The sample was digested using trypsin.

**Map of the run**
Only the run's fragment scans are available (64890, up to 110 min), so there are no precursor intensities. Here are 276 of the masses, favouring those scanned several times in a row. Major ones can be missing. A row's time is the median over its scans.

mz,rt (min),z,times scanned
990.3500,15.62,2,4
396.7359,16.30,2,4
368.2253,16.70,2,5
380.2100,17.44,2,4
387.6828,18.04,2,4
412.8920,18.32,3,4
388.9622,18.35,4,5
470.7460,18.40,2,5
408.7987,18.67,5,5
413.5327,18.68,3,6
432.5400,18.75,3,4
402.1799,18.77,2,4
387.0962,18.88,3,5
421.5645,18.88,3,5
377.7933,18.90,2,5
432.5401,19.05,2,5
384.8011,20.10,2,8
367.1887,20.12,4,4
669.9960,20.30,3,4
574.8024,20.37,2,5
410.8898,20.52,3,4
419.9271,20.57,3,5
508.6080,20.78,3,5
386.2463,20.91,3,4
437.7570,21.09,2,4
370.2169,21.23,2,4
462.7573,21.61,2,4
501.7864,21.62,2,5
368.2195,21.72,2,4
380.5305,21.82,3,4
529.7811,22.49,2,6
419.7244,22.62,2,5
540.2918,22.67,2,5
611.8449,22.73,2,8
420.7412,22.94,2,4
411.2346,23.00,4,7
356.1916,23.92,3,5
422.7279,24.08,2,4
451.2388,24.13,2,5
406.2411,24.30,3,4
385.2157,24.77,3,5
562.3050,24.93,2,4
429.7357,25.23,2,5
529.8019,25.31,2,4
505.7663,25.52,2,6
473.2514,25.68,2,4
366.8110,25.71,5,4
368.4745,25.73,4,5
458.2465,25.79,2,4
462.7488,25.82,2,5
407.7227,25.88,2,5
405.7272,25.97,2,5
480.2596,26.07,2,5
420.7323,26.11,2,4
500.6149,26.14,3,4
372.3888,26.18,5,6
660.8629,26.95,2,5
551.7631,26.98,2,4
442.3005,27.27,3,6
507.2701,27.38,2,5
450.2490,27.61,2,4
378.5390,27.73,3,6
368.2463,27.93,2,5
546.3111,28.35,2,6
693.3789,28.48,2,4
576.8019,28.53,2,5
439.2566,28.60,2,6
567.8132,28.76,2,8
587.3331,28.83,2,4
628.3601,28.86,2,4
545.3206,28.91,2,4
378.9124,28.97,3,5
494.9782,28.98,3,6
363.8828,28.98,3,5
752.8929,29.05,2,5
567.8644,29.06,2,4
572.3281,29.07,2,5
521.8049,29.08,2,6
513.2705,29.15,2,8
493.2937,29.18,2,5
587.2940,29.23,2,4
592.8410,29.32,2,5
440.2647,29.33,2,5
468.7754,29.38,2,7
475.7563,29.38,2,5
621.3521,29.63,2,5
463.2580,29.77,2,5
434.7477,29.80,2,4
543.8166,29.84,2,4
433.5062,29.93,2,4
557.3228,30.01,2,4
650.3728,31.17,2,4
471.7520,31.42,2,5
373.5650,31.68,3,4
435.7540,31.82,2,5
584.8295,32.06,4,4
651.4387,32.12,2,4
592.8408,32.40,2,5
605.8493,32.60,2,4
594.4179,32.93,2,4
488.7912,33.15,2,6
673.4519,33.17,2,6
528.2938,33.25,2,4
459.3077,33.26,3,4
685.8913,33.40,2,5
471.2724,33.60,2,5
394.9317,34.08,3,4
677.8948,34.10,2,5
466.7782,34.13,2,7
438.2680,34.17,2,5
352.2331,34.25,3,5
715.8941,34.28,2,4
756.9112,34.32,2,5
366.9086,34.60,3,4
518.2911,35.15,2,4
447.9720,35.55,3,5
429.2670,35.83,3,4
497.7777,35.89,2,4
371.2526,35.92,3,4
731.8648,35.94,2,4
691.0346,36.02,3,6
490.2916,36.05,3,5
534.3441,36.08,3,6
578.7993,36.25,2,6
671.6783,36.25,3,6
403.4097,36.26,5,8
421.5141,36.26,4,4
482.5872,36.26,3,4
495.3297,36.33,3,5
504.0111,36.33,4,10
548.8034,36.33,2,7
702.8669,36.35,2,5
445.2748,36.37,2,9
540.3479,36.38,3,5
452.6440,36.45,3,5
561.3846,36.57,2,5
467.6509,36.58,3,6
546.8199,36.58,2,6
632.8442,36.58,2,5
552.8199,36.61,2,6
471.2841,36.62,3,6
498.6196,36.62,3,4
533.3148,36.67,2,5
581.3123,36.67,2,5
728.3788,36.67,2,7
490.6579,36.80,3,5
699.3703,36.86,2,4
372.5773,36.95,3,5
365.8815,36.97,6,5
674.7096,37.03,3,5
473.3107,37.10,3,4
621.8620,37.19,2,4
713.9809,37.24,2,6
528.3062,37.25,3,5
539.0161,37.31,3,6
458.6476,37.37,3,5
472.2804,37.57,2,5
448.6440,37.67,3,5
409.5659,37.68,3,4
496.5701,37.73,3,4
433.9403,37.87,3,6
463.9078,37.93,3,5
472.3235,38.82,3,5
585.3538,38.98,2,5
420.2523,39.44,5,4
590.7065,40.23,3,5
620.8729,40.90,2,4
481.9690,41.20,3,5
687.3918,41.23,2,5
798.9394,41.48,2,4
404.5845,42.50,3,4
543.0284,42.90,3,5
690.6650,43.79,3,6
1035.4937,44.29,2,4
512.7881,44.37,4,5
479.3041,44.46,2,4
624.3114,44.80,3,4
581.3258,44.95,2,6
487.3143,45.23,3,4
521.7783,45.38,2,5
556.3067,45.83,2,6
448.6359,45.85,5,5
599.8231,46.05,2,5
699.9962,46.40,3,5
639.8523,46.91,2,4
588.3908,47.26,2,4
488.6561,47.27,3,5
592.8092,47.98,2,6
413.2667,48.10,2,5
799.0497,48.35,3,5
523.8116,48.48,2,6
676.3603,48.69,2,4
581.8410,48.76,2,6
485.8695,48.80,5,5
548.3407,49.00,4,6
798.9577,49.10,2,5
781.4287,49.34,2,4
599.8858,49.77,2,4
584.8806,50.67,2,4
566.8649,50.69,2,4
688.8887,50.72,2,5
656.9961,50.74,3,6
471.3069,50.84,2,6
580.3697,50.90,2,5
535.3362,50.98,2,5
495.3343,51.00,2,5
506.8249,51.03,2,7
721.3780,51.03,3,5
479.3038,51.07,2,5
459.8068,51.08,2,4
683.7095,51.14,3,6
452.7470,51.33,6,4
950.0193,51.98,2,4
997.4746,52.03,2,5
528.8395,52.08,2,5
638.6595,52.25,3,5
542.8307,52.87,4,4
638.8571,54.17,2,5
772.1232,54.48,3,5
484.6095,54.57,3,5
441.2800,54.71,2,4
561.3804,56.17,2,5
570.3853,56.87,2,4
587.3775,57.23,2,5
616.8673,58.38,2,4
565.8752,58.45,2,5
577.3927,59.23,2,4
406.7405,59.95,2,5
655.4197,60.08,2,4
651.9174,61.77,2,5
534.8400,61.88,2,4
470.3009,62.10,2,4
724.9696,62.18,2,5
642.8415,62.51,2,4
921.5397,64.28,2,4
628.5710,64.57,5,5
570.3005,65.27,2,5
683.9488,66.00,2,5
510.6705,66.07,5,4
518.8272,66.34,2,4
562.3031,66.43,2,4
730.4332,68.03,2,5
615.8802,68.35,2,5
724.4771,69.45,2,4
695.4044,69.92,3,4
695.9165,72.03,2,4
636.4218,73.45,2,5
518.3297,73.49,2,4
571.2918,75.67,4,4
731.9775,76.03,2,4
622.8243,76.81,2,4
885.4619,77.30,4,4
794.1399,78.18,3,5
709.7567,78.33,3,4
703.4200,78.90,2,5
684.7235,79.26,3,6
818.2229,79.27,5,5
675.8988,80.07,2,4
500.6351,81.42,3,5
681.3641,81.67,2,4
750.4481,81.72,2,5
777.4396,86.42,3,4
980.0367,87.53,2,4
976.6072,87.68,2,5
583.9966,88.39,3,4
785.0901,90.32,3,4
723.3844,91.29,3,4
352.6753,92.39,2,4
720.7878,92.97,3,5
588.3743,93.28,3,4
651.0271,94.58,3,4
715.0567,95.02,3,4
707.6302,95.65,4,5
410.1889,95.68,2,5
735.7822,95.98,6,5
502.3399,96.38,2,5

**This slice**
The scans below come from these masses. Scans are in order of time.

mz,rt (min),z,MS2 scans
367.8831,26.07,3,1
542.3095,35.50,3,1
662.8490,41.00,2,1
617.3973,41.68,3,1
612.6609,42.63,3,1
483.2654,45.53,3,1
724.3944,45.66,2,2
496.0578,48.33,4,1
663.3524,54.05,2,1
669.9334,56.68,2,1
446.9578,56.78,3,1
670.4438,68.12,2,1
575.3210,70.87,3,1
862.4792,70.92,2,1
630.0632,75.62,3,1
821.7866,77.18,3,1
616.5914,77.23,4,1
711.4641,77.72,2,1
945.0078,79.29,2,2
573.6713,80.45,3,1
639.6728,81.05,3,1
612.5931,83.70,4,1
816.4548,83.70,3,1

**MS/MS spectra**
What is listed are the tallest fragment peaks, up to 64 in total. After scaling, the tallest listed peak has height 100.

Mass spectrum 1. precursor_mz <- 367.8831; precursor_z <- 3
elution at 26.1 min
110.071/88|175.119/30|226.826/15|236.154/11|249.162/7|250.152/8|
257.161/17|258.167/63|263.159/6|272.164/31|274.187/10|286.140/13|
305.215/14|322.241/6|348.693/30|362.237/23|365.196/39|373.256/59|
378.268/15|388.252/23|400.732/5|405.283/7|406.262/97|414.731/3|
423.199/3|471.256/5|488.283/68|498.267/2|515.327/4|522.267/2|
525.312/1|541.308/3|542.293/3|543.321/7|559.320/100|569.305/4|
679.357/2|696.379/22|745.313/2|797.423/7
Annotation: 175.119 -> y1 +R, 274.187 -> y2 +V, 373.256 -> y3 +V, 488.283 -> y4 +D, 559.320 -> y5 +A, 696.379 -> y6 +H, 348.693 -> y6^2, 406.262 -> b1 +(+304.21)-T, 543.321 -> b2 +H, 272.164 -> b2^2, 365.196 -> b4^2 +AD, 414.731 -> b5^2 +V, 257.161 -> y2-NH3, 471.256 -> y4-NH3, 541.308 -> y5-H2O, 542.293 -> y5-NH3, 679.357 -> y6-NH3, 525.312 -> b2-H2O, 263.159 -> b2-H2O^2, 378.268 -> a1, 515.327 -> a2, 286.140 -> internal-ADV, 423.199 -> internal-HADV, 110.071 -> imm H, 305.215 -> cleaved tag
Proposed peptides:
#1 (+304.21)-THADVVR	0.99

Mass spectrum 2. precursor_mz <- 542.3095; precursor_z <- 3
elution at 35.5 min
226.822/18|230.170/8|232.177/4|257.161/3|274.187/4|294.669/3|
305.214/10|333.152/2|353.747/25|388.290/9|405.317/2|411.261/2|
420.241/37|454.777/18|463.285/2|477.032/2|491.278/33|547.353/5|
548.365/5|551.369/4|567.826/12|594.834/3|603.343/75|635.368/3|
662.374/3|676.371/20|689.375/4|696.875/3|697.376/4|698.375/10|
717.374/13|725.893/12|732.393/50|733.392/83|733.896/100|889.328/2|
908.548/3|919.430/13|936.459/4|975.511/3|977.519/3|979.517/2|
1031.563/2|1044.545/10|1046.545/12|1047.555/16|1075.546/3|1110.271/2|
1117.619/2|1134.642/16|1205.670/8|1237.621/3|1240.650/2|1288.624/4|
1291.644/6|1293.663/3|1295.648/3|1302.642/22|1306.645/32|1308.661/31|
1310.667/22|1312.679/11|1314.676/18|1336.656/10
Annotation: 274.187 -> y2 +VR, 353.747 -> y3^2 +K(+304.21), 411.261 -> y4^2 +D, 908.548 -> y5 +S, 454.777 -> y5^2, 1134.642 -> y7 +PE, 567.826 -> y7^2, 1205.670 -> y8 +A, 603.343 -> y8^2, 420.241 -> b1 +(+304.21)-D, 491.278 -> b2 +A, 717.374 -> b4 +PE, 919.430 -> b6 +SD, 676.371 -> b7^2 +K(+304.21), 257.161 -> y2-NH3, 1117.619 -> y7-NH3, 594.834 -> y8-NH3^2, 463.285 -> a2, 689.375 -> a4, 635.368 -> internal-SDK(+304.21), 305.214 -> cleaved tag
Proposed peptides:
#1 (+304.21)-DAPESDK(+304.21)VR	0.99

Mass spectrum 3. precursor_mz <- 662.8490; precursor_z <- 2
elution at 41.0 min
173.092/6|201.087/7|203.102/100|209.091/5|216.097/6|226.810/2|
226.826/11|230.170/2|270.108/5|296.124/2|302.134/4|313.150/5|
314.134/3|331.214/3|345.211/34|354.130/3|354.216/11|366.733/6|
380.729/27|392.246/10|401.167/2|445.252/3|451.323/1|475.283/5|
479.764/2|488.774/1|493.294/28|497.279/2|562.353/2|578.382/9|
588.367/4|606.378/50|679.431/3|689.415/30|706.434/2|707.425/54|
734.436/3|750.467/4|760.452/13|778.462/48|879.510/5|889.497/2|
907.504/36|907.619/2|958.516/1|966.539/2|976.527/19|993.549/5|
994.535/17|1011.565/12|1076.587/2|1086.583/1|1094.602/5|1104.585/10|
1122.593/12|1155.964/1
Annotation: 203.102 -> y2 +PS, 392.246 -> b1 +(+304.21)-S, 493.294 -> b2 +T, 606.378 -> b3 +L, 707.425 -> b4 +T, 778.462 -> b5 +A, 907.504 -> b6 +E, 994.535 -> b7 +S, 1122.593 -> b8 +Q, 313.150 -> y3-H2O, 314.134 -> y3-NH3, 401.167 -> y4-NH3, 475.283 -> b2-H2O, 588.367 -> b3-H2O, 689.415 -> b4-H2O, 760.452 -> b5-H2O, 889.497 -> b6-H2O, 976.527 -> b7-H2O, 1104.585 -> b8-H2O, 578.382 -> a3, 679.431 -> a4, 750.467 -> a5, 879.510 -> a6, 966.539 -> a7, 1094.602 -> a8, 173.092 -> internal-TA, 201.087 -> internal-AE, 216.097 -> internal-SQ, 302.134 -> internal-TAE
Proposed peptides:
#1 (+304.21)-STLTAESQPS	0.99

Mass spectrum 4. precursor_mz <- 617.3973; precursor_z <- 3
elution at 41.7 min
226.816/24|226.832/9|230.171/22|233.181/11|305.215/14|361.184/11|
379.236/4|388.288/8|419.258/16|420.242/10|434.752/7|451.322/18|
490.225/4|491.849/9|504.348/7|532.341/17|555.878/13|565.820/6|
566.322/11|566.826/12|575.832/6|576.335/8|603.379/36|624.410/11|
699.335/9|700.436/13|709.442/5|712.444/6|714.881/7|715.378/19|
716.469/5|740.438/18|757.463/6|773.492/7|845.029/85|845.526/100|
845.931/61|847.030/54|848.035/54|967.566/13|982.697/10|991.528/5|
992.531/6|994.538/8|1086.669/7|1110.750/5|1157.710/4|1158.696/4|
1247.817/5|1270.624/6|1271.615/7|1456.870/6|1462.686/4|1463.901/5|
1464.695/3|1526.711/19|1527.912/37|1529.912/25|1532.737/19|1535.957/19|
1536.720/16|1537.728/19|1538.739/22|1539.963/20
Annotation: 451.322 -> y1 +K(+304.21), 982.697 -> y3 +VK(+304.21), 491.849 -> y3^2, 1110.750 -> y4 +Q, 555.878 -> y4^2, 1247.817 -> y5 +H, 624.410 -> y5^2, 716.469 -> y7^2 +IA, 419.258 -> b1 +(+304.21)-N, 532.341 -> b2 +I, 603.379 -> b3 +A, 740.438 -> b4 +H, 434.752 -> b5^2 +Q, 967.566 -> b6 +V, 700.436 -> b7^2 +K(+304.21), 504.348 -> a2, 712.444 -> a4, 305.215 -> cleaved tag
Proposed peptides:
#1 (+304.21)-NIAHQVK(+304.21)K(+304.21)	0.99

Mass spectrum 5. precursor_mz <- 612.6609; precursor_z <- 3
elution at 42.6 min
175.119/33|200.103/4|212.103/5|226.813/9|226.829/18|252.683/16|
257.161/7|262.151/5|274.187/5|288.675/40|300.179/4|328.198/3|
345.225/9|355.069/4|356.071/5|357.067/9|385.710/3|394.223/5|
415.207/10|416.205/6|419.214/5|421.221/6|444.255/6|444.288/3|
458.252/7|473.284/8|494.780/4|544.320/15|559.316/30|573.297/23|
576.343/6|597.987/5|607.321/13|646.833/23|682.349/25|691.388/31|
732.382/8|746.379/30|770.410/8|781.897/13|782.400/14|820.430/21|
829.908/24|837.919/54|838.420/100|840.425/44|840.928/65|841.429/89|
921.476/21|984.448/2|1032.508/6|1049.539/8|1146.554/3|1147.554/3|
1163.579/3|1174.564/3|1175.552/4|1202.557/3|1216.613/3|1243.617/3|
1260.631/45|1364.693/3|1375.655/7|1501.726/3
Annotation: 175.119 -> y1 +R, 274.187 -> y2 +V, 345.225 -> y3 +A, 473.284 -> y4 +Q, 544.320 -> y5 +A, 691.388 -> y6 +F, 820.430 -> y7 +E, 921.476 -> y8 +T, 1049.539 -> y9 +Q, 1163.579 -> y10 +N, 1260.631 -> y11 +P, 1375.655 -> y12 +D, 576.343 -> b2 +(+304.21)-RD, 288.675 -> b2^2, 394.223 -> b4^2 +PN, 458.252 -> b5^2 +Q, 573.297 -> b7^2 +TE, 646.833 -> b8^2 +F, 682.349 -> b9^2 +A, 746.379 -> b10^2 +Q, 781.897 -> b11^2 +A, 257.161 -> y2-NH3, 328.198 -> y3-NH3, 1032.508 -> y9-NH3, 1146.554 -> y10-NH3, 1243.617 -> y11-NH3, 559.316 -> b2-NH3, 770.410 -> b4-NH3, 385.710 -> b4-NH3^2, 200.103 -> internal-AQ, 212.103 -> internal-PN, 782.400 -> b11^2 isotope, 1147.554 -> y10-NH3 isotope
Proposed peptides:
#1 (+304.21)-RDPNQTEFAQAVR	0.99

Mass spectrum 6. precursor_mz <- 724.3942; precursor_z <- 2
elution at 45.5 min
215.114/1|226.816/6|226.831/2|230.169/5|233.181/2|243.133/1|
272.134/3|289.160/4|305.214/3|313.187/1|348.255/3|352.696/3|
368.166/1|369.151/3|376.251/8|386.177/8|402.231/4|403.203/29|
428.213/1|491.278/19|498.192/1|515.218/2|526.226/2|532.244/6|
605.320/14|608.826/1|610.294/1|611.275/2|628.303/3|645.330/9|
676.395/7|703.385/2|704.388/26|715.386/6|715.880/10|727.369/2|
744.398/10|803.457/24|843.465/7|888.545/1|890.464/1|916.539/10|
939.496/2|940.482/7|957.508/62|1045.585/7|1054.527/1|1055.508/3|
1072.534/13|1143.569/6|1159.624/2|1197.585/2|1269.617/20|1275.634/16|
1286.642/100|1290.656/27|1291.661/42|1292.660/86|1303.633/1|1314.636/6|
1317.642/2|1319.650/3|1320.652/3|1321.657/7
Annotation: 289.160 -> y3 +GGR, 403.203 -> y4 +N, 532.244 -> y5 +E, 645.330 -> y6 +L, 744.398 -> y7 +V, 843.465 -> y8 +V, 957.508 -> y9 +N, 1072.534 -> y10 +D, 376.251 -> b1 +(+304.21)-A, 491.278 -> b2 +D, 605.320 -> b3 +N, 704.388 -> b4 +V, 803.457 -> b5 +V, 916.539 -> b6 +L, 1045.585 -> b7 +E, 1159.624 -> b8 +N, 215.114 -> y2-NH3, 272.134 -> y3-NH3, 386.177 -> y4-NH3, 515.218 -> y5-NH3, 628.303 -> y6-NH3, 727.369 -> y7-NH3, 939.496 -> y9-H2O, 940.482 -> y9-NH3, 1054.527 -> y10-H2O, 1055.508 -> y10-NH3, 348.255 -> a1, 676.395 -> a4, 888.545 -> a6, 715.386 -> prec-H2O^2, 715.880 -> prec-NH3^2, 243.133 -> internal-LE, 313.187 -> internal-NVV, 428.213 -> internal-DNVV, 305.214 -> cleaved tag
Proposed peptides:
#1 (+304.21)-ADNVVLENGGR	0.99

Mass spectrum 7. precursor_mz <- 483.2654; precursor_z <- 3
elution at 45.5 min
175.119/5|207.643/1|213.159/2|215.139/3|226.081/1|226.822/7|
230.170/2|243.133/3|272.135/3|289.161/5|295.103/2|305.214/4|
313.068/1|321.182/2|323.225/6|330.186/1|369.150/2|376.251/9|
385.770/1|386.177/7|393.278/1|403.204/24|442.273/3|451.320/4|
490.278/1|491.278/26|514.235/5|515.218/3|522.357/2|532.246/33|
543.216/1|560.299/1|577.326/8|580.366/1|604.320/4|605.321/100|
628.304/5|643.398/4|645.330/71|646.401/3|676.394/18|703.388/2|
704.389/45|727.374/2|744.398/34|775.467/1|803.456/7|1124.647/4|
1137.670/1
The same neutral mass as scan 6, at another charge and at about the same time. The peaks in common include that scan's b3, b4, b5, y3, y4, y5, y6 and y7.
Annotation: 175.119 -> y1 +R, 289.161 -> y3 +GG, 403.204 -> y4 +N, 532.246 -> y5 +E, 645.330 -> y6 +L, 744.398 -> y7 +V, 376.251 -> b1 +(+304.21)-A, 491.278 -> b2 +D, 605.321 -> b3 +N, 704.389 -> b4 +V, 803.456 -> b5 +V, 272.135 -> y3-NH3, 386.177 -> y4-NH3, 514.235 -> y5-H2O, 515.218 -> y5-NH3, 628.304 -> y6-NH3, 727.374 -> y7-NH3, 577.326 -> a3, 676.394 -> a4, 775.467 -> a5, 213.159 -> internal-VL, 215.139 -> internal-LE-CO, 243.133 -> internal-LE, 305.214 -> cleaved tag
Proposed peptides:
#1 (+304.21)-ADNVVLENGGR	0.99

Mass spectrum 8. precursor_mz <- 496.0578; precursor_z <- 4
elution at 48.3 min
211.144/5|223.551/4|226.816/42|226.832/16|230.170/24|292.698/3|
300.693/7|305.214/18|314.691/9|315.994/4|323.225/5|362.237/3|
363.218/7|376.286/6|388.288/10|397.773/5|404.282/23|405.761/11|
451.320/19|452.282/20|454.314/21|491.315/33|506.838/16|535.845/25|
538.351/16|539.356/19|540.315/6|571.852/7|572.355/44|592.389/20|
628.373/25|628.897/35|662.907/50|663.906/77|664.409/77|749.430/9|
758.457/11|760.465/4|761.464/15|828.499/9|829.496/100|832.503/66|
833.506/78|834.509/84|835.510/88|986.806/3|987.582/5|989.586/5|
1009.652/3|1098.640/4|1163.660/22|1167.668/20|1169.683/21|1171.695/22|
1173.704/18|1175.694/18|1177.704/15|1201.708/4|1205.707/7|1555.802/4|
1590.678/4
Annotation: 451.320 -> y1 +K(+304.21), 506.838 -> y3^2 +EK(+304.21), 572.355 -> y4^2 +M, 628.897 -> y5^2 +L, 404.282 -> b1 +(+304.21)-V, 491.315 -> b2 +S, 628.373 -> b3 +H, 314.691 -> b3^2, 363.218 -> b4^2 +P, 376.286 -> a1, 305.214 -> cleaved tag
Proposed peptides:
#1 (+304.21)-VSHPLMEK(+304.21)K(+304.21)	0.99

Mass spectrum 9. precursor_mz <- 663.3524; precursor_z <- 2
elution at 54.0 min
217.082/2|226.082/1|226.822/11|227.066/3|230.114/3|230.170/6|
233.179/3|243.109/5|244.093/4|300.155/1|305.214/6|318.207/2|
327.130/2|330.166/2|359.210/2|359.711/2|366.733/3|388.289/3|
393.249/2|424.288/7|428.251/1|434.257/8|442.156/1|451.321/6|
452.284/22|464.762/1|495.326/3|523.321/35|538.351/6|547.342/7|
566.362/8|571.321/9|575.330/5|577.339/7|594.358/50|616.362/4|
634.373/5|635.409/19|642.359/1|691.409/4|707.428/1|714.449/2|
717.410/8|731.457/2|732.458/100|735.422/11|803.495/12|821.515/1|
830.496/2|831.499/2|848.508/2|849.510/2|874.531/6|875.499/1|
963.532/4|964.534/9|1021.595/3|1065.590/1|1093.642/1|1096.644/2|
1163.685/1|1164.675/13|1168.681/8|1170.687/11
Annotation: -
Proposed peptides: none found
Several fragments fit a peptide of similar m/z: (+304.21)-FAAPPSK(+304.21), charge 2, m/z 663.41; its peaks: 451.321 -> y1, 523.321 -> b2, 538.351 -> y2, 594.358 -> b3, 635.409 -> y3, 691.409 -> b4, 732.458 -> y4, 803.495 -> y5, 874.531 -> y6, 875.499 -> b6

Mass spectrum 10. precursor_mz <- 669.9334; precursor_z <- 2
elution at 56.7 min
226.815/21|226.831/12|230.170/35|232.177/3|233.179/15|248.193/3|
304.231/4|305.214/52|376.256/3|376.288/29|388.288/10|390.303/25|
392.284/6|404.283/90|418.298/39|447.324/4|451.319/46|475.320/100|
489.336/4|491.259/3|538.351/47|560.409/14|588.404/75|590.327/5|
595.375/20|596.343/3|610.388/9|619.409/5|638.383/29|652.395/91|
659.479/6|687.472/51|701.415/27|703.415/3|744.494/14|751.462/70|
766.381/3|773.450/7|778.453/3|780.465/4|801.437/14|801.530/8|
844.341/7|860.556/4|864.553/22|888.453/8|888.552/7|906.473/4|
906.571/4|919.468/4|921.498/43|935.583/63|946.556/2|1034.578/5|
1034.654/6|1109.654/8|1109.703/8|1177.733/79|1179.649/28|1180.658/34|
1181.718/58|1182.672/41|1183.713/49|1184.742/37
Annotation: -
Proposed peptides: none found

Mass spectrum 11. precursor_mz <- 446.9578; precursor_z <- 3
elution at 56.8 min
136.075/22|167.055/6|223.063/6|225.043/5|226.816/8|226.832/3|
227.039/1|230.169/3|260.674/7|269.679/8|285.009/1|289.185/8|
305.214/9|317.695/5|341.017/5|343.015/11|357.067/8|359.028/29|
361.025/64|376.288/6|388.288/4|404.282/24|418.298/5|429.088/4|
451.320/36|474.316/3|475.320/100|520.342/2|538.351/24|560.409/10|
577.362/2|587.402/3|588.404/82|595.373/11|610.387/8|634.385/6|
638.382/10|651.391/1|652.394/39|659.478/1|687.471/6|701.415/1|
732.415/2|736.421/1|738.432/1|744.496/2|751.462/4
Annotation: 451.320 -> y1 +K(+304.21), 538.351 -> y2 +S, 269.679 -> y2^2, 652.394 -> y3 +N, 751.462 -> y4 +V, 418.298 -> b1 +(+304.21)-L, 475.320 -> b2 +G, 588.404 -> b3 +L, 687.471 -> b4 +V, 520.342 -> y2-H2O, 260.674 -> y2-H2O^2, 634.385 -> y3-H2O, 317.695 -> y3-H2O^2, 560.409 -> a3, 659.478 -> a4, 305.214 -> cleaved tag
Proposed peptides:
#1 (+304.21)-LGLVNSK(+304.21)	0.50
#2 (+304.21)-LGLNVSK(+304.21)	0.05
These differ by one swap of neighbours.

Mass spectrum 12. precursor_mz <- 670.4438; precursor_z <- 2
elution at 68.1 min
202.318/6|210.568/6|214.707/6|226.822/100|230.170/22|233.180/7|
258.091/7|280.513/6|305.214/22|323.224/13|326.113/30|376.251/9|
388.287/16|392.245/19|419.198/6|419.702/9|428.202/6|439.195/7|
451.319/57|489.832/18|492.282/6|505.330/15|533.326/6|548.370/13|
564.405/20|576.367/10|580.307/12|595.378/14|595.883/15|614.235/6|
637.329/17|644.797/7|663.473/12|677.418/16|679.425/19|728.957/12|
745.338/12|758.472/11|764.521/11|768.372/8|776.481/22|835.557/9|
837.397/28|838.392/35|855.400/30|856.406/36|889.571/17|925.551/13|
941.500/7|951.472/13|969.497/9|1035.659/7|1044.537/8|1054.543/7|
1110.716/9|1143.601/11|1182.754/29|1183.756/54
Annotation: 451.319 -> y1 +K(+304.21), 564.405 -> y2 +L, 663.473 -> y3 +V, 764.521 -> y4 +T, 835.557 -> y5 +A, 392.245 -> b1 +(+304.21)-S, 505.330 -> b2 +I, 576.367 -> b3 +A, 677.418 -> b4 +T, 776.481 -> b5 +V, 889.571 -> b6 +L, 758.472 -> b5-H2O, 548.370 -> a3, 305.214 -> cleaved tag
Proposed peptides:
#1 (+304.21)-SIATVLK(+304.21)	0.99

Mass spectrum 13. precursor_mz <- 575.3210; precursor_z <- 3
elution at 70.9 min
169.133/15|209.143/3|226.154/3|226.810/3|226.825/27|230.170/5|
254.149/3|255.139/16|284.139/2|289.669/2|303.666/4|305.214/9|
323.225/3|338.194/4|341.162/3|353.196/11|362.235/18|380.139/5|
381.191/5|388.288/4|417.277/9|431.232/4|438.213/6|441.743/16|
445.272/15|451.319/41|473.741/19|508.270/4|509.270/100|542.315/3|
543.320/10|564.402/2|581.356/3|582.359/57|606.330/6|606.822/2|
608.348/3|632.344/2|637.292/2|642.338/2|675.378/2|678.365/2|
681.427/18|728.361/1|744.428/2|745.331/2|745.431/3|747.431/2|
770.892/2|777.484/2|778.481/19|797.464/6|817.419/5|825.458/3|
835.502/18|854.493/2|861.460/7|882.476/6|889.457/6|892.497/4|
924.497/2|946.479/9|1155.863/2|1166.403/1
Annotation: 451.319 -> y1 +K(+304.21), 582.359 -> y2 +M, 681.427 -> y3 +V, 778.481 -> y4 +P, 835.502 -> y5 +G, 608.348 -> y8^2 +PPW, 362.235 -> b1 +(+304.21)-G, 509.270 -> b2 +M(+15.99), 889.457 -> b5 +PPW, 946.479 -> b6 +G, 445.272 -> b2-CH4SO, 825.458 -> b5-CH4SO, 882.476 -> b6-CH4SO, 861.460 -> a5, 254.149 -> internal-GPV, 284.139 -> internal-PW, 341.162 -> internal-PWG, 381.191 -> internal-PPW, 438.213 -> internal-PPWG, 305.214 -> cleaved tag
Proposed peptides:
#1 (+304.21)-GM(+15.99)PPWGPVMK(+304.21)	0.99

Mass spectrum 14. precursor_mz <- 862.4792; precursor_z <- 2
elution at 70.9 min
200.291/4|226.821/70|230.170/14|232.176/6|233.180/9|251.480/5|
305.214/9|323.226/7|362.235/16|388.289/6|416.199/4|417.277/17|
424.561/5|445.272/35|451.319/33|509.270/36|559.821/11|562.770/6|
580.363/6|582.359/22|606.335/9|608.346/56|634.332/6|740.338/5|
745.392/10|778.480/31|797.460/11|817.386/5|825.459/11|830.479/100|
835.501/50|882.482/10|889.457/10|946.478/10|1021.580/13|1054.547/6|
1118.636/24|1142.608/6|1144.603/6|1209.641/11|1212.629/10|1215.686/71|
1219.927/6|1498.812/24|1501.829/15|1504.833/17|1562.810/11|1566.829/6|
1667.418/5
Same neutral mass as scan 13, at another charge and at about the same time. Recurring here: that scan's b2, b5, b6, y1, y2, y4, y5 and y8^2.
Annotation: 451.319 -> y1 +K(+304.21), 582.359 -> y2 +M, 778.480 -> y4 +PV, 835.501 -> y5 +G, 1021.580 -> y6 +W, 1118.636 -> y7 +P, 559.821 -> y7^2, 1215.686 -> y8 +P, 608.346 -> y8^2, 362.235 -> b1 +(+304.21)-G, 509.270 -> b2 +M(+15.99), 889.457 -> b5 +PPW, 946.478 -> b6 +G, 445.272 -> b2-CH4SO, 825.459 -> b5-CH4SO, 882.482 -> b6-CH4SO, 1209.641 -> b9-CH4SO, 830.479 -> prec-CH4SO^2, 634.332 -> internal-PPWGPV, 305.214 -> cleaved tag
Proposed peptides:
#1 (+304.21)-GM(+15.99)PPWGPVMK(+304.21)	0.99

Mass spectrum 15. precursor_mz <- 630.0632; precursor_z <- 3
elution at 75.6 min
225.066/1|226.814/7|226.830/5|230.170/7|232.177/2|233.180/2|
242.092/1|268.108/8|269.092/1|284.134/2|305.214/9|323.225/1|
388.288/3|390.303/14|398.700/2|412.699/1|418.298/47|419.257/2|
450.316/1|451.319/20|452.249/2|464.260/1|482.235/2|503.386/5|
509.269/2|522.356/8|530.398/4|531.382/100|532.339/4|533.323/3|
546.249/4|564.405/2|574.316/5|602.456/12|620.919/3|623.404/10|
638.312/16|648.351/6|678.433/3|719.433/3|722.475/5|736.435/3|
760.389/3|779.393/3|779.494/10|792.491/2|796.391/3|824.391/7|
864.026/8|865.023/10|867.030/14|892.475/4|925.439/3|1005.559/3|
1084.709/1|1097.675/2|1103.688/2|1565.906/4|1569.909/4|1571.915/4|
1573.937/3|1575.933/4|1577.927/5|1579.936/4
Annotation: 451.319 -> y1 +K(+304.21), 620.919 -> y5^2, 678.433 -> y6^2 +D, 418.298 -> b1 +(+304.21)-L, 533.323 -> b2 +D, 648.351 -> b3 +D, 779.393 -> b4 +M, 892.475 -> b5 +L, 1005.559 -> b6 +L, 719.433 -> b7^2 +K(+304.21), 390.303 -> a1, 305.214 -> cleaved tag
Proposed peptides:
#1 (+304.21)-LDDMLLK(+304.21)K(+304.21)	0.99
Another precursor seems to contribute: (+304.21)-M(+15.99)GEWTWGVTAK(+304.21), charge 3, m/z 630.67; its peaks: 509.269 -> b2, 522.356 -> y2, 623.404 -> y3, 638.312 -> b3, 722.475 -> y4, 779.494 -> y5, 824.391 -> b4, 925.439 -> b5

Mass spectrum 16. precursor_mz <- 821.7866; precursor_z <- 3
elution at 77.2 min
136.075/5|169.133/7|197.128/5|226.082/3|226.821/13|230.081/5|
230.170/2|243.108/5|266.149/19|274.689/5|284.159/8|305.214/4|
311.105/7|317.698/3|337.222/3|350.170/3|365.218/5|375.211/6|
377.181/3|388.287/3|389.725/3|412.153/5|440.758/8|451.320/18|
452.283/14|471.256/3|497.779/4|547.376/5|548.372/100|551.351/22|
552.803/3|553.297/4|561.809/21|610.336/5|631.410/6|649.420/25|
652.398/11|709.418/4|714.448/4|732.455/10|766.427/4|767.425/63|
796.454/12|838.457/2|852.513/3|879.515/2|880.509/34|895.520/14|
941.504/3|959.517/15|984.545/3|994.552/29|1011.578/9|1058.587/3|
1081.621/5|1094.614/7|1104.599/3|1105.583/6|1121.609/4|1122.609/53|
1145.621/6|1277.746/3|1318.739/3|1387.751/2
Annotation: 451.320 -> y1 +K(+304.21), 548.372 -> y2 +P, 274.689 -> y2^2, 649.420 -> y3 +T, 796.454 -> y4 +M(+15.99), 959.517 -> y5 +Y, 1058.587 -> y6 +V, 1145.621 -> y7 +S, 452.283 -> b1 +(+304.21)-F, 551.351 -> b2 +V, 652.398 -> b3 +T, 767.425 -> b4 +D, 880.509 -> b5 +L, 994.552 -> b6 +N, 1122.609 -> b7 +Q, 1318.739 -> b9 +PV, 631.410 -> y3-H2O, 732.455 -> y4-CH4SO, 389.725 -> y4-H2O^2, 895.520 -> y5-CH4SO, 941.504 -> y5-H2O, 471.256 -> y5-H2O^2, 1081.621 -> y7-CH4SO, 1277.746 -> y9-CH4SO, 1104.599 -> b7-H2O, 1105.583 -> b7-NH3, 1387.751 -> b10-H2O, 852.513 -> a5, 1094.614 -> a7, 169.133 -> internal-PV-CO, 197.128 -> internal-PV, 243.108 -> internal-NQ, 266.149 -> internal-PVS-H2O, 284.159 -> internal-PVS, 311.105 -> internal-YM(+15.99), 350.170 -> internal-SVY, 412.153 -> internal-YM(+15.99)T, 136.075 -> imm Y, 305.214 -> cleaved tag
Proposed peptides:
#1 (+304.21)-FVTDLNQPVSVYM(+15.99)TPK(+304.21)	0.99

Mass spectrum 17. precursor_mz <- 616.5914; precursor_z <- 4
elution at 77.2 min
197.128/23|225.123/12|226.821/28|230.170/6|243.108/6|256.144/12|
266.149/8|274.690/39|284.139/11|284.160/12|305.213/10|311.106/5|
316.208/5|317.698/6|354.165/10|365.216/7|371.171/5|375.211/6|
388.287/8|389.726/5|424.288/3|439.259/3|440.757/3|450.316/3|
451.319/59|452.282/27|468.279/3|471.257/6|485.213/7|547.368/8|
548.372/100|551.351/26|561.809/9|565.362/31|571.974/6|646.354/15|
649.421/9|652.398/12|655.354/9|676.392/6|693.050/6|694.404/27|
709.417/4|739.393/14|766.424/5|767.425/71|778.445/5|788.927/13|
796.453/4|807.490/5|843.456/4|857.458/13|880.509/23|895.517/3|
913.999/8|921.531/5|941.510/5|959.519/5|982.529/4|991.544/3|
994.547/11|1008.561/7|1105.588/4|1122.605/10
Same neutral mass as scan 16, in a different charge state and at about the same time. Recurring here: that scan's b6, b7, y1, y2, y2^2, y3, y4 and y5.
Annotation: 451.319 -> y1 +K(+304.21), 548.372 -> y2 +P, 274.690 -> y2^2, 649.421 -> y3 +T, 796.453 -> y4 +M(+15.99), 959.519 -> y5 +Y, 452.282 -> b1 +(+304.21)-F, 551.351 -> b2 +V, 652.398 -> b3 +T, 767.425 -> b4 +D, 880.509 -> b5 +L, 994.547 -> b6 +N, 1122.605 -> b7 +Q, 316.208 -> y3-H2O^2, 778.445 -> y4-H2O, 389.726 -> y4-H2O^2, 895.517 -> y5-CH4SO, 941.510 -> y5-H2O, 471.257 -> y5-H2O^2, 1105.588 -> b7-NH3, 424.288 -> a1, 197.128 -> internal-PV, 243.108 -> internal-NQ, 266.149 -> internal-PVS-H2O, 284.160 -> internal-PVS, 311.106 -> internal-YM(+15.99), 305.213 -> cleaved tag
Proposed peptides:
#1 (+304.21)-FVTDLNQPVSVYM(+15.99)TPK(+304.21)	0.99

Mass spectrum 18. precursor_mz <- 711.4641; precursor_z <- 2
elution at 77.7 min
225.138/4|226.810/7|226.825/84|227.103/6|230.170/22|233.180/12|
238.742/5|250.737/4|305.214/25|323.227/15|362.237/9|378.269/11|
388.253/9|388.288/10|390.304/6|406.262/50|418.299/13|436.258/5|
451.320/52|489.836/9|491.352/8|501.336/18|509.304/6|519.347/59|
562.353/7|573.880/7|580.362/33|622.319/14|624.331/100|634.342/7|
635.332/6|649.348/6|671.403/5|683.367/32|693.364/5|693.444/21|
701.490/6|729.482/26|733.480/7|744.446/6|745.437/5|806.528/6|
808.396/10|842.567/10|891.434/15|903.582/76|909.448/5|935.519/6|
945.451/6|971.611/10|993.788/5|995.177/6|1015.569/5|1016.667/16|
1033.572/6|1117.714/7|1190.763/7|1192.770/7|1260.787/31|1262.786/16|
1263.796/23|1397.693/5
Annotation: 451.320 -> y1 +K(+304.21), 580.362 -> y2 +E, 693.444 -> y3 +L, 806.528 -> y4 +L, 903.582 -> y5 +P, 1016.667 -> y6 +L, 406.262 -> b1 +(+304.21)-T, 519.347 -> b2 +L, 729.482 -> b4 +PL, 842.567 -> b5 +L, 971.611 -> b6 +E, 562.353 -> y2-H2O, 501.336 -> b2-H2O, 378.269 -> a1, 491.352 -> a2, 701.490 -> a4, 305.214 -> cleaved tag
Proposed peptides:
#1 (+304.21)-TLPLLEK(+304.21)	0.99

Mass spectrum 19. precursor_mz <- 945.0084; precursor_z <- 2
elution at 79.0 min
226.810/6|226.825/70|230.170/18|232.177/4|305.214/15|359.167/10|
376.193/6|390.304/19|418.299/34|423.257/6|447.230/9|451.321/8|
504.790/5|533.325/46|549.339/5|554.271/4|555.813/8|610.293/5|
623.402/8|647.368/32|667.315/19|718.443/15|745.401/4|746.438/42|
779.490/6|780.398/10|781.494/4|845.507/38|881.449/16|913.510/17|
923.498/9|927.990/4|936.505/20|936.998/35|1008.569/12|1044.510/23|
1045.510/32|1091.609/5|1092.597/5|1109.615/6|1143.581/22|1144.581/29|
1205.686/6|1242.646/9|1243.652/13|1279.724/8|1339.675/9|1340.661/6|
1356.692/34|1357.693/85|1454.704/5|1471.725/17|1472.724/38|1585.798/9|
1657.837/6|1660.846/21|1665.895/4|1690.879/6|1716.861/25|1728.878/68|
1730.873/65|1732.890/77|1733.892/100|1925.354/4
Annotation: 376.193 -> y3 +NSR, 447.230 -> y4 +A, 610.293 -> y5 +Y, 667.315 -> y6 +G, 780.398 -> y7 +L, 881.449 -> y8 +T, 1044.510 -> y9 +Y, 1143.581 -> y10 +V, 1242.646 -> y11 +V, 1356.692 -> y12 +N, 1471.725 -> y13 +D, 418.299 -> b1 +(+304.21)-L, 533.325 -> b2 +D, 647.368 -> b3 +N, 746.438 -> b4 +V, 845.507 -> b5 +V, 1008.569 -> b6 +Y, 1109.615 -> b7 +T, 1279.724 -> b9 +LG, 359.167 -> y3-NH3, 1339.675 -> y12-NH3, 1454.704 -> y13-NH3, 1091.609 -> b7-H2O, 1092.597 -> b7-NH3, 390.304 -> a1, 718.443 -> a4, 305.214 -> cleaved tag, 1144.581 -> y10 isotope, 1243.652 -> y11 isotope
Proposed peptides:
#1 (+304.21)-LDNVVYTLGYANSR	0.99

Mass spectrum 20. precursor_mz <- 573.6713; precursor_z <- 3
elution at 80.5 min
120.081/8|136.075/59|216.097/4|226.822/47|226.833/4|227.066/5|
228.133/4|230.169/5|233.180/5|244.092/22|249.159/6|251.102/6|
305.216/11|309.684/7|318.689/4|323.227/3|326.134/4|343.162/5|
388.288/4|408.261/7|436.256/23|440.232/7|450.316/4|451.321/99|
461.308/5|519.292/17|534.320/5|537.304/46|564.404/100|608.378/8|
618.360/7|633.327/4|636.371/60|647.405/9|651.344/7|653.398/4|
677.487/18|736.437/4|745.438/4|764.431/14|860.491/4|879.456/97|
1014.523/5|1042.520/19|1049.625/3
Annotation: 451.321 -> y1 +K(+304.21), 564.404 -> y2 +L, 677.487 -> y3 +L, 436.256 -> b1 +(+304.21)-M, 537.304 -> b2 +T, 636.371 -> b3 +V, 764.431 -> b4 +Q, 879.456 -> b5 +D, 1042.520 -> b6 +Y, 519.292 -> b2-H2O, 618.360 -> b3-H2O, 408.261 -> a1, 608.378 -> a3, 736.437 -> a4, 1014.523 -> a6, 216.097 -> internal-QD-CO, 228.133 -> internal-VQ, 244.092 -> internal-QD, 343.162 -> internal-VQD, 136.075 -> imm Y, 305.216 -> cleaved tag
Proposed peptides:
#1 (+304.21)-MTVQDYLLK(+304.21)	0.99

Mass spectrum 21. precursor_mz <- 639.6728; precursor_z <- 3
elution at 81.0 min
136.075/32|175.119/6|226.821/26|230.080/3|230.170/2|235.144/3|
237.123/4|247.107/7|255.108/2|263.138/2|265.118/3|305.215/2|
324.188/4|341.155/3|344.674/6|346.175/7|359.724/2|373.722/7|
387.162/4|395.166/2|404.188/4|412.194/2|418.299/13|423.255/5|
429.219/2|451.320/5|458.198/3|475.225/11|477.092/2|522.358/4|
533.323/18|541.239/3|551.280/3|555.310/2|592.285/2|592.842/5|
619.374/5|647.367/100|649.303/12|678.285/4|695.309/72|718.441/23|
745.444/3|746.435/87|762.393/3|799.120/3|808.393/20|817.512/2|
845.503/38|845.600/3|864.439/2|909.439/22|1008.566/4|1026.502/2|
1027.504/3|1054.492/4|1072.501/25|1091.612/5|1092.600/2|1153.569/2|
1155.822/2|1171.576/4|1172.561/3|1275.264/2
Relative to scan 19, the neutral mass is about 27.99 Da heavier. Shared peaks include that scan's b1, b2, b3, b4, b5 and b6. Moved by the same mass: scan 19's y3 to 404.188, y4 to 475.225, y6 to 695.309, y7 to 808.393, y8 to 909.439.
Annotation: 175.119 -> y1 +R, 404.188 -> y3 +NS(+27.99), 475.225 -> y4 +A, 695.309 -> y6 +GY, 808.393 -> y7 +L, 909.439 -> y8 +T, 1072.501 -> y9 +Y, 1171.576 -> y10 +V, 418.299 -> b1 +(+304.21)-L, 533.323 -> b2 +D, 647.367 -> b3 +N, 746.435 -> b4 +V, 845.503 -> b5 +V, 1008.566 -> b6 +Y, 387.162 -> y3-NH3, 458.198 -> y4-NH3, 678.285 -> y6-NH3, 1054.492 -> y9-H2O, 1153.569 -> y10-H2O, 1091.612 -> b7-H2O, 619.374 -> a3, 718.441 -> a4, 817.512 -> a5, 235.144 -> internal-VY-CO, 237.123 -> internal-YT-CO, 247.107 -> internal-YT-H2O, 263.138 -> internal-VY, 265.118 -> internal-YT, 136.075 -> imm Y, 305.215 -> cleaved tag
Proposed peptides:
#1 (+304.21)-LDNVVYTLGYANS(+27.99)R	0.90

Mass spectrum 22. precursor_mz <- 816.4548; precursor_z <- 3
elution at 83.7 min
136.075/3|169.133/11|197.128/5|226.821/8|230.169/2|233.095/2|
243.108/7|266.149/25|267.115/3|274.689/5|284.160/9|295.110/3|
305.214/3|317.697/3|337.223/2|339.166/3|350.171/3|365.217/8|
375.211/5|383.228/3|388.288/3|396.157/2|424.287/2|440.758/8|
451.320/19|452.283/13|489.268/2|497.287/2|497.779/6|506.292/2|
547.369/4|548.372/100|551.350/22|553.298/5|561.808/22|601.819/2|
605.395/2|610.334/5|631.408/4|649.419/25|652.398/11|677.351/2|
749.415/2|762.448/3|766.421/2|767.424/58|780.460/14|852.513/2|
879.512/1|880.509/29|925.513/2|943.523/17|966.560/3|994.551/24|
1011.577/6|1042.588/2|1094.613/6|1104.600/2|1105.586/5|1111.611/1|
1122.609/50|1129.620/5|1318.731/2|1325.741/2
Compared with scan 17, this peptide measures about 15.99 Da lighter. Recurring here: that scan's b4, b5, b6, b7, y1, y2, y2^2 and y3. Shifted by that mass: scan 17's y4 to 780.460, y5 to 943.523.
Annotation: 451.320 -> y1 +K(+304.21), 548.372 -> y2 +P, 274.689 -> y2^2, 649.419 -> y3 +T, 780.460 -> y4 +M, 943.523 -> y5 +Y, 1042.588 -> y6 +V, 1129.620 -> y7 +S, 1325.741 -> y9 +PV, 452.283 -> b1 +(+304.21)-F, 551.350 -> b2 +V, 652.398 -> b3 +T, 767.424 -> b4 +D, 880.509 -> b5 +L, 994.551 -> b6 +N, 1122.609 -> b7 +Q, 1318.731 -> b9 +PV, 631.408 -> y3-H2O, 762.448 -> y4-H2O, 925.513 -> y5-H2O, 1111.611 -> y7-H2O, 749.415 -> b4-H2O, 1104.600 -> b7-H2O, 1105.586 -> b7-NH3, 424.287 -> a1, 852.513 -> a5, 966.560 -> a6, 1094.613 -> a7, 169.133 -> internal-PV-CO, 197.128 -> internal-PV, 233.095 -> internal-MT, 243.108 -> internal-NQ, 266.149 -> internal-PVS-H2O, 267.115 -> internal-YM-CO, 284.160 -> internal-PVS, 295.110 -> internal-YM, 350.171 -> internal-SVY, 383.228 -> internal-PVSV, 396.157 -> internal-YMT, 136.075 -> imm Y, 305.214 -> cleaved tag
Proposed peptides:
#1 (+304.21)-FVTDLNQPVSVYMTPK(+304.21)	0.99

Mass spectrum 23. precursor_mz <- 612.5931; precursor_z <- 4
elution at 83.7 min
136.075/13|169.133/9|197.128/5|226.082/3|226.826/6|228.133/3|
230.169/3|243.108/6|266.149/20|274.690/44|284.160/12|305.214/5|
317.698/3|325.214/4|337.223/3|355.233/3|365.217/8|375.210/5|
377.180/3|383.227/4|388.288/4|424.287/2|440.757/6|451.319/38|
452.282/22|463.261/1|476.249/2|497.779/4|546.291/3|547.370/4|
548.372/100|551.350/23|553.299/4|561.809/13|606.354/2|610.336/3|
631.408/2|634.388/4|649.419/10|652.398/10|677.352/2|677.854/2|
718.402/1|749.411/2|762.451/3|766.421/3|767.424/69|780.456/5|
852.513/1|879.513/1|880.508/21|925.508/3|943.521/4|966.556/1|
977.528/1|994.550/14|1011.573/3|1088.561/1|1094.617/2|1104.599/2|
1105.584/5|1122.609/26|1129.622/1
The same neutral mass as scan 22, in a different charge state and at about the same time. Recurring here: that scan's b7, y1, y2, y2^2, y3, y4, y5 and y7.
Annotation: 451.319 -> y1 +K(+304.21), 548.372 -> y2 +P, 274.690 -> y2^2, 649.419 -> y3 +T, 325.214 -> y3^2, 780.456 -> y4 +M, 943.521 -> y5 +Y, 1129.622 -> y7 +SV, 452.282 -> b1 +(+304.21)-F, 551.350 -> b2 +V, 652.398 -> b3 +T, 767.424 -> b4 +D, 880.508 -> b5 +L, 994.550 -> b6 +N, 1122.609 -> b7 +Q, 631.408 -> y3-H2O, 762.451 -> y4-H2O, 925.508 -> y5-H2O, 463.261 -> y5-H2O^2, 718.402 -> y10-H2O^2, 634.388 -> b3-H2O, 749.411 -> b4-H2O, 977.528 -> b6-NH3, 1104.599 -> b7-H2O, 1105.584 -> b7-NH3, 424.287 -> a1, 852.513 -> a5, 966.556 -> a6, 1094.617 -> a7, 169.133 -> internal-PV-CO, 197.128 -> internal-PV, 228.133 -> internal-LN, 243.108 -> internal-NQ, 266.149 -> internal-PVS-H2O, 284.160 -> internal-PVS, 383.227 -> internal-PVSV, 546.291 -> internal-PVSVY, 136.075 -> imm Y, 305.214 -> cleaved tag
Proposed peptides:
#1 (+304.21)-FVTDLNQPVSVYMTPK(+304.21)	0.99

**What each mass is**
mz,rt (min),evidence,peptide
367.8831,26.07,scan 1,(+304.21)-THADVVR
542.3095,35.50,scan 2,(+304.21)-DAPESDK(+304.21)VR
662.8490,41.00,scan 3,(+304.21)-STLTAESQPS
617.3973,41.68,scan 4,(+304.21)-NIAHQVK(+304.21)K(+304.21)
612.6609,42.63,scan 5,(+304.21)-RDPNQTEFAQAVR
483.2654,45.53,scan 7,(+304.21)-ADNVVLENGGR
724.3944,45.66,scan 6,(+304.21)-ADNVVLENGGR
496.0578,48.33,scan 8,(+304.21)-VSHPLMEK(+304.21)K(+304.21)
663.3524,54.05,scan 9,unassigned
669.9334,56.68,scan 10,unassigned
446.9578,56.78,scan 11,(+304.21)-LGLVNSK(+304.21) (uncertain)
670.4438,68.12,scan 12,(+304.21)-SIATVLK(+304.21)
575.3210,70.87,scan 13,(+304.21)-GM(+15.99)PPWGPVMK(+304.21)
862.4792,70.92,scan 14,(+304.21)-GM(+15.99)PPWGPVMK(+304.21)
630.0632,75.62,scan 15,(+304.21)-LDDMLLK(+304.21)K(+304.21)
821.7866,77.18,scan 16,(+304.21)-FVTDLNQPVSVYM(+15.99)TPK(+304.21)
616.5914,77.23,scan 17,(+304.21)-FVTDLNQPVSVYM(+15.99)TPK(+304.21)
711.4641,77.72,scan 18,(+304.21)-TLPLLEK(+304.21)
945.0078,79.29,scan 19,(+304.21)-LDNVVYTLGYANSR
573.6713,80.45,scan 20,(+304.21)-MTVQDYLLK(+304.21)
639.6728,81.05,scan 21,(+304.21)-LDNVVYTLGYANS(+27.99)R
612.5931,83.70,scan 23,(+304.21)-FVTDLNQPVSVYMTPK(+304.21)
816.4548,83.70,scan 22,(+304.21)-FVTDLNQPVSVYMTPK(+304.21)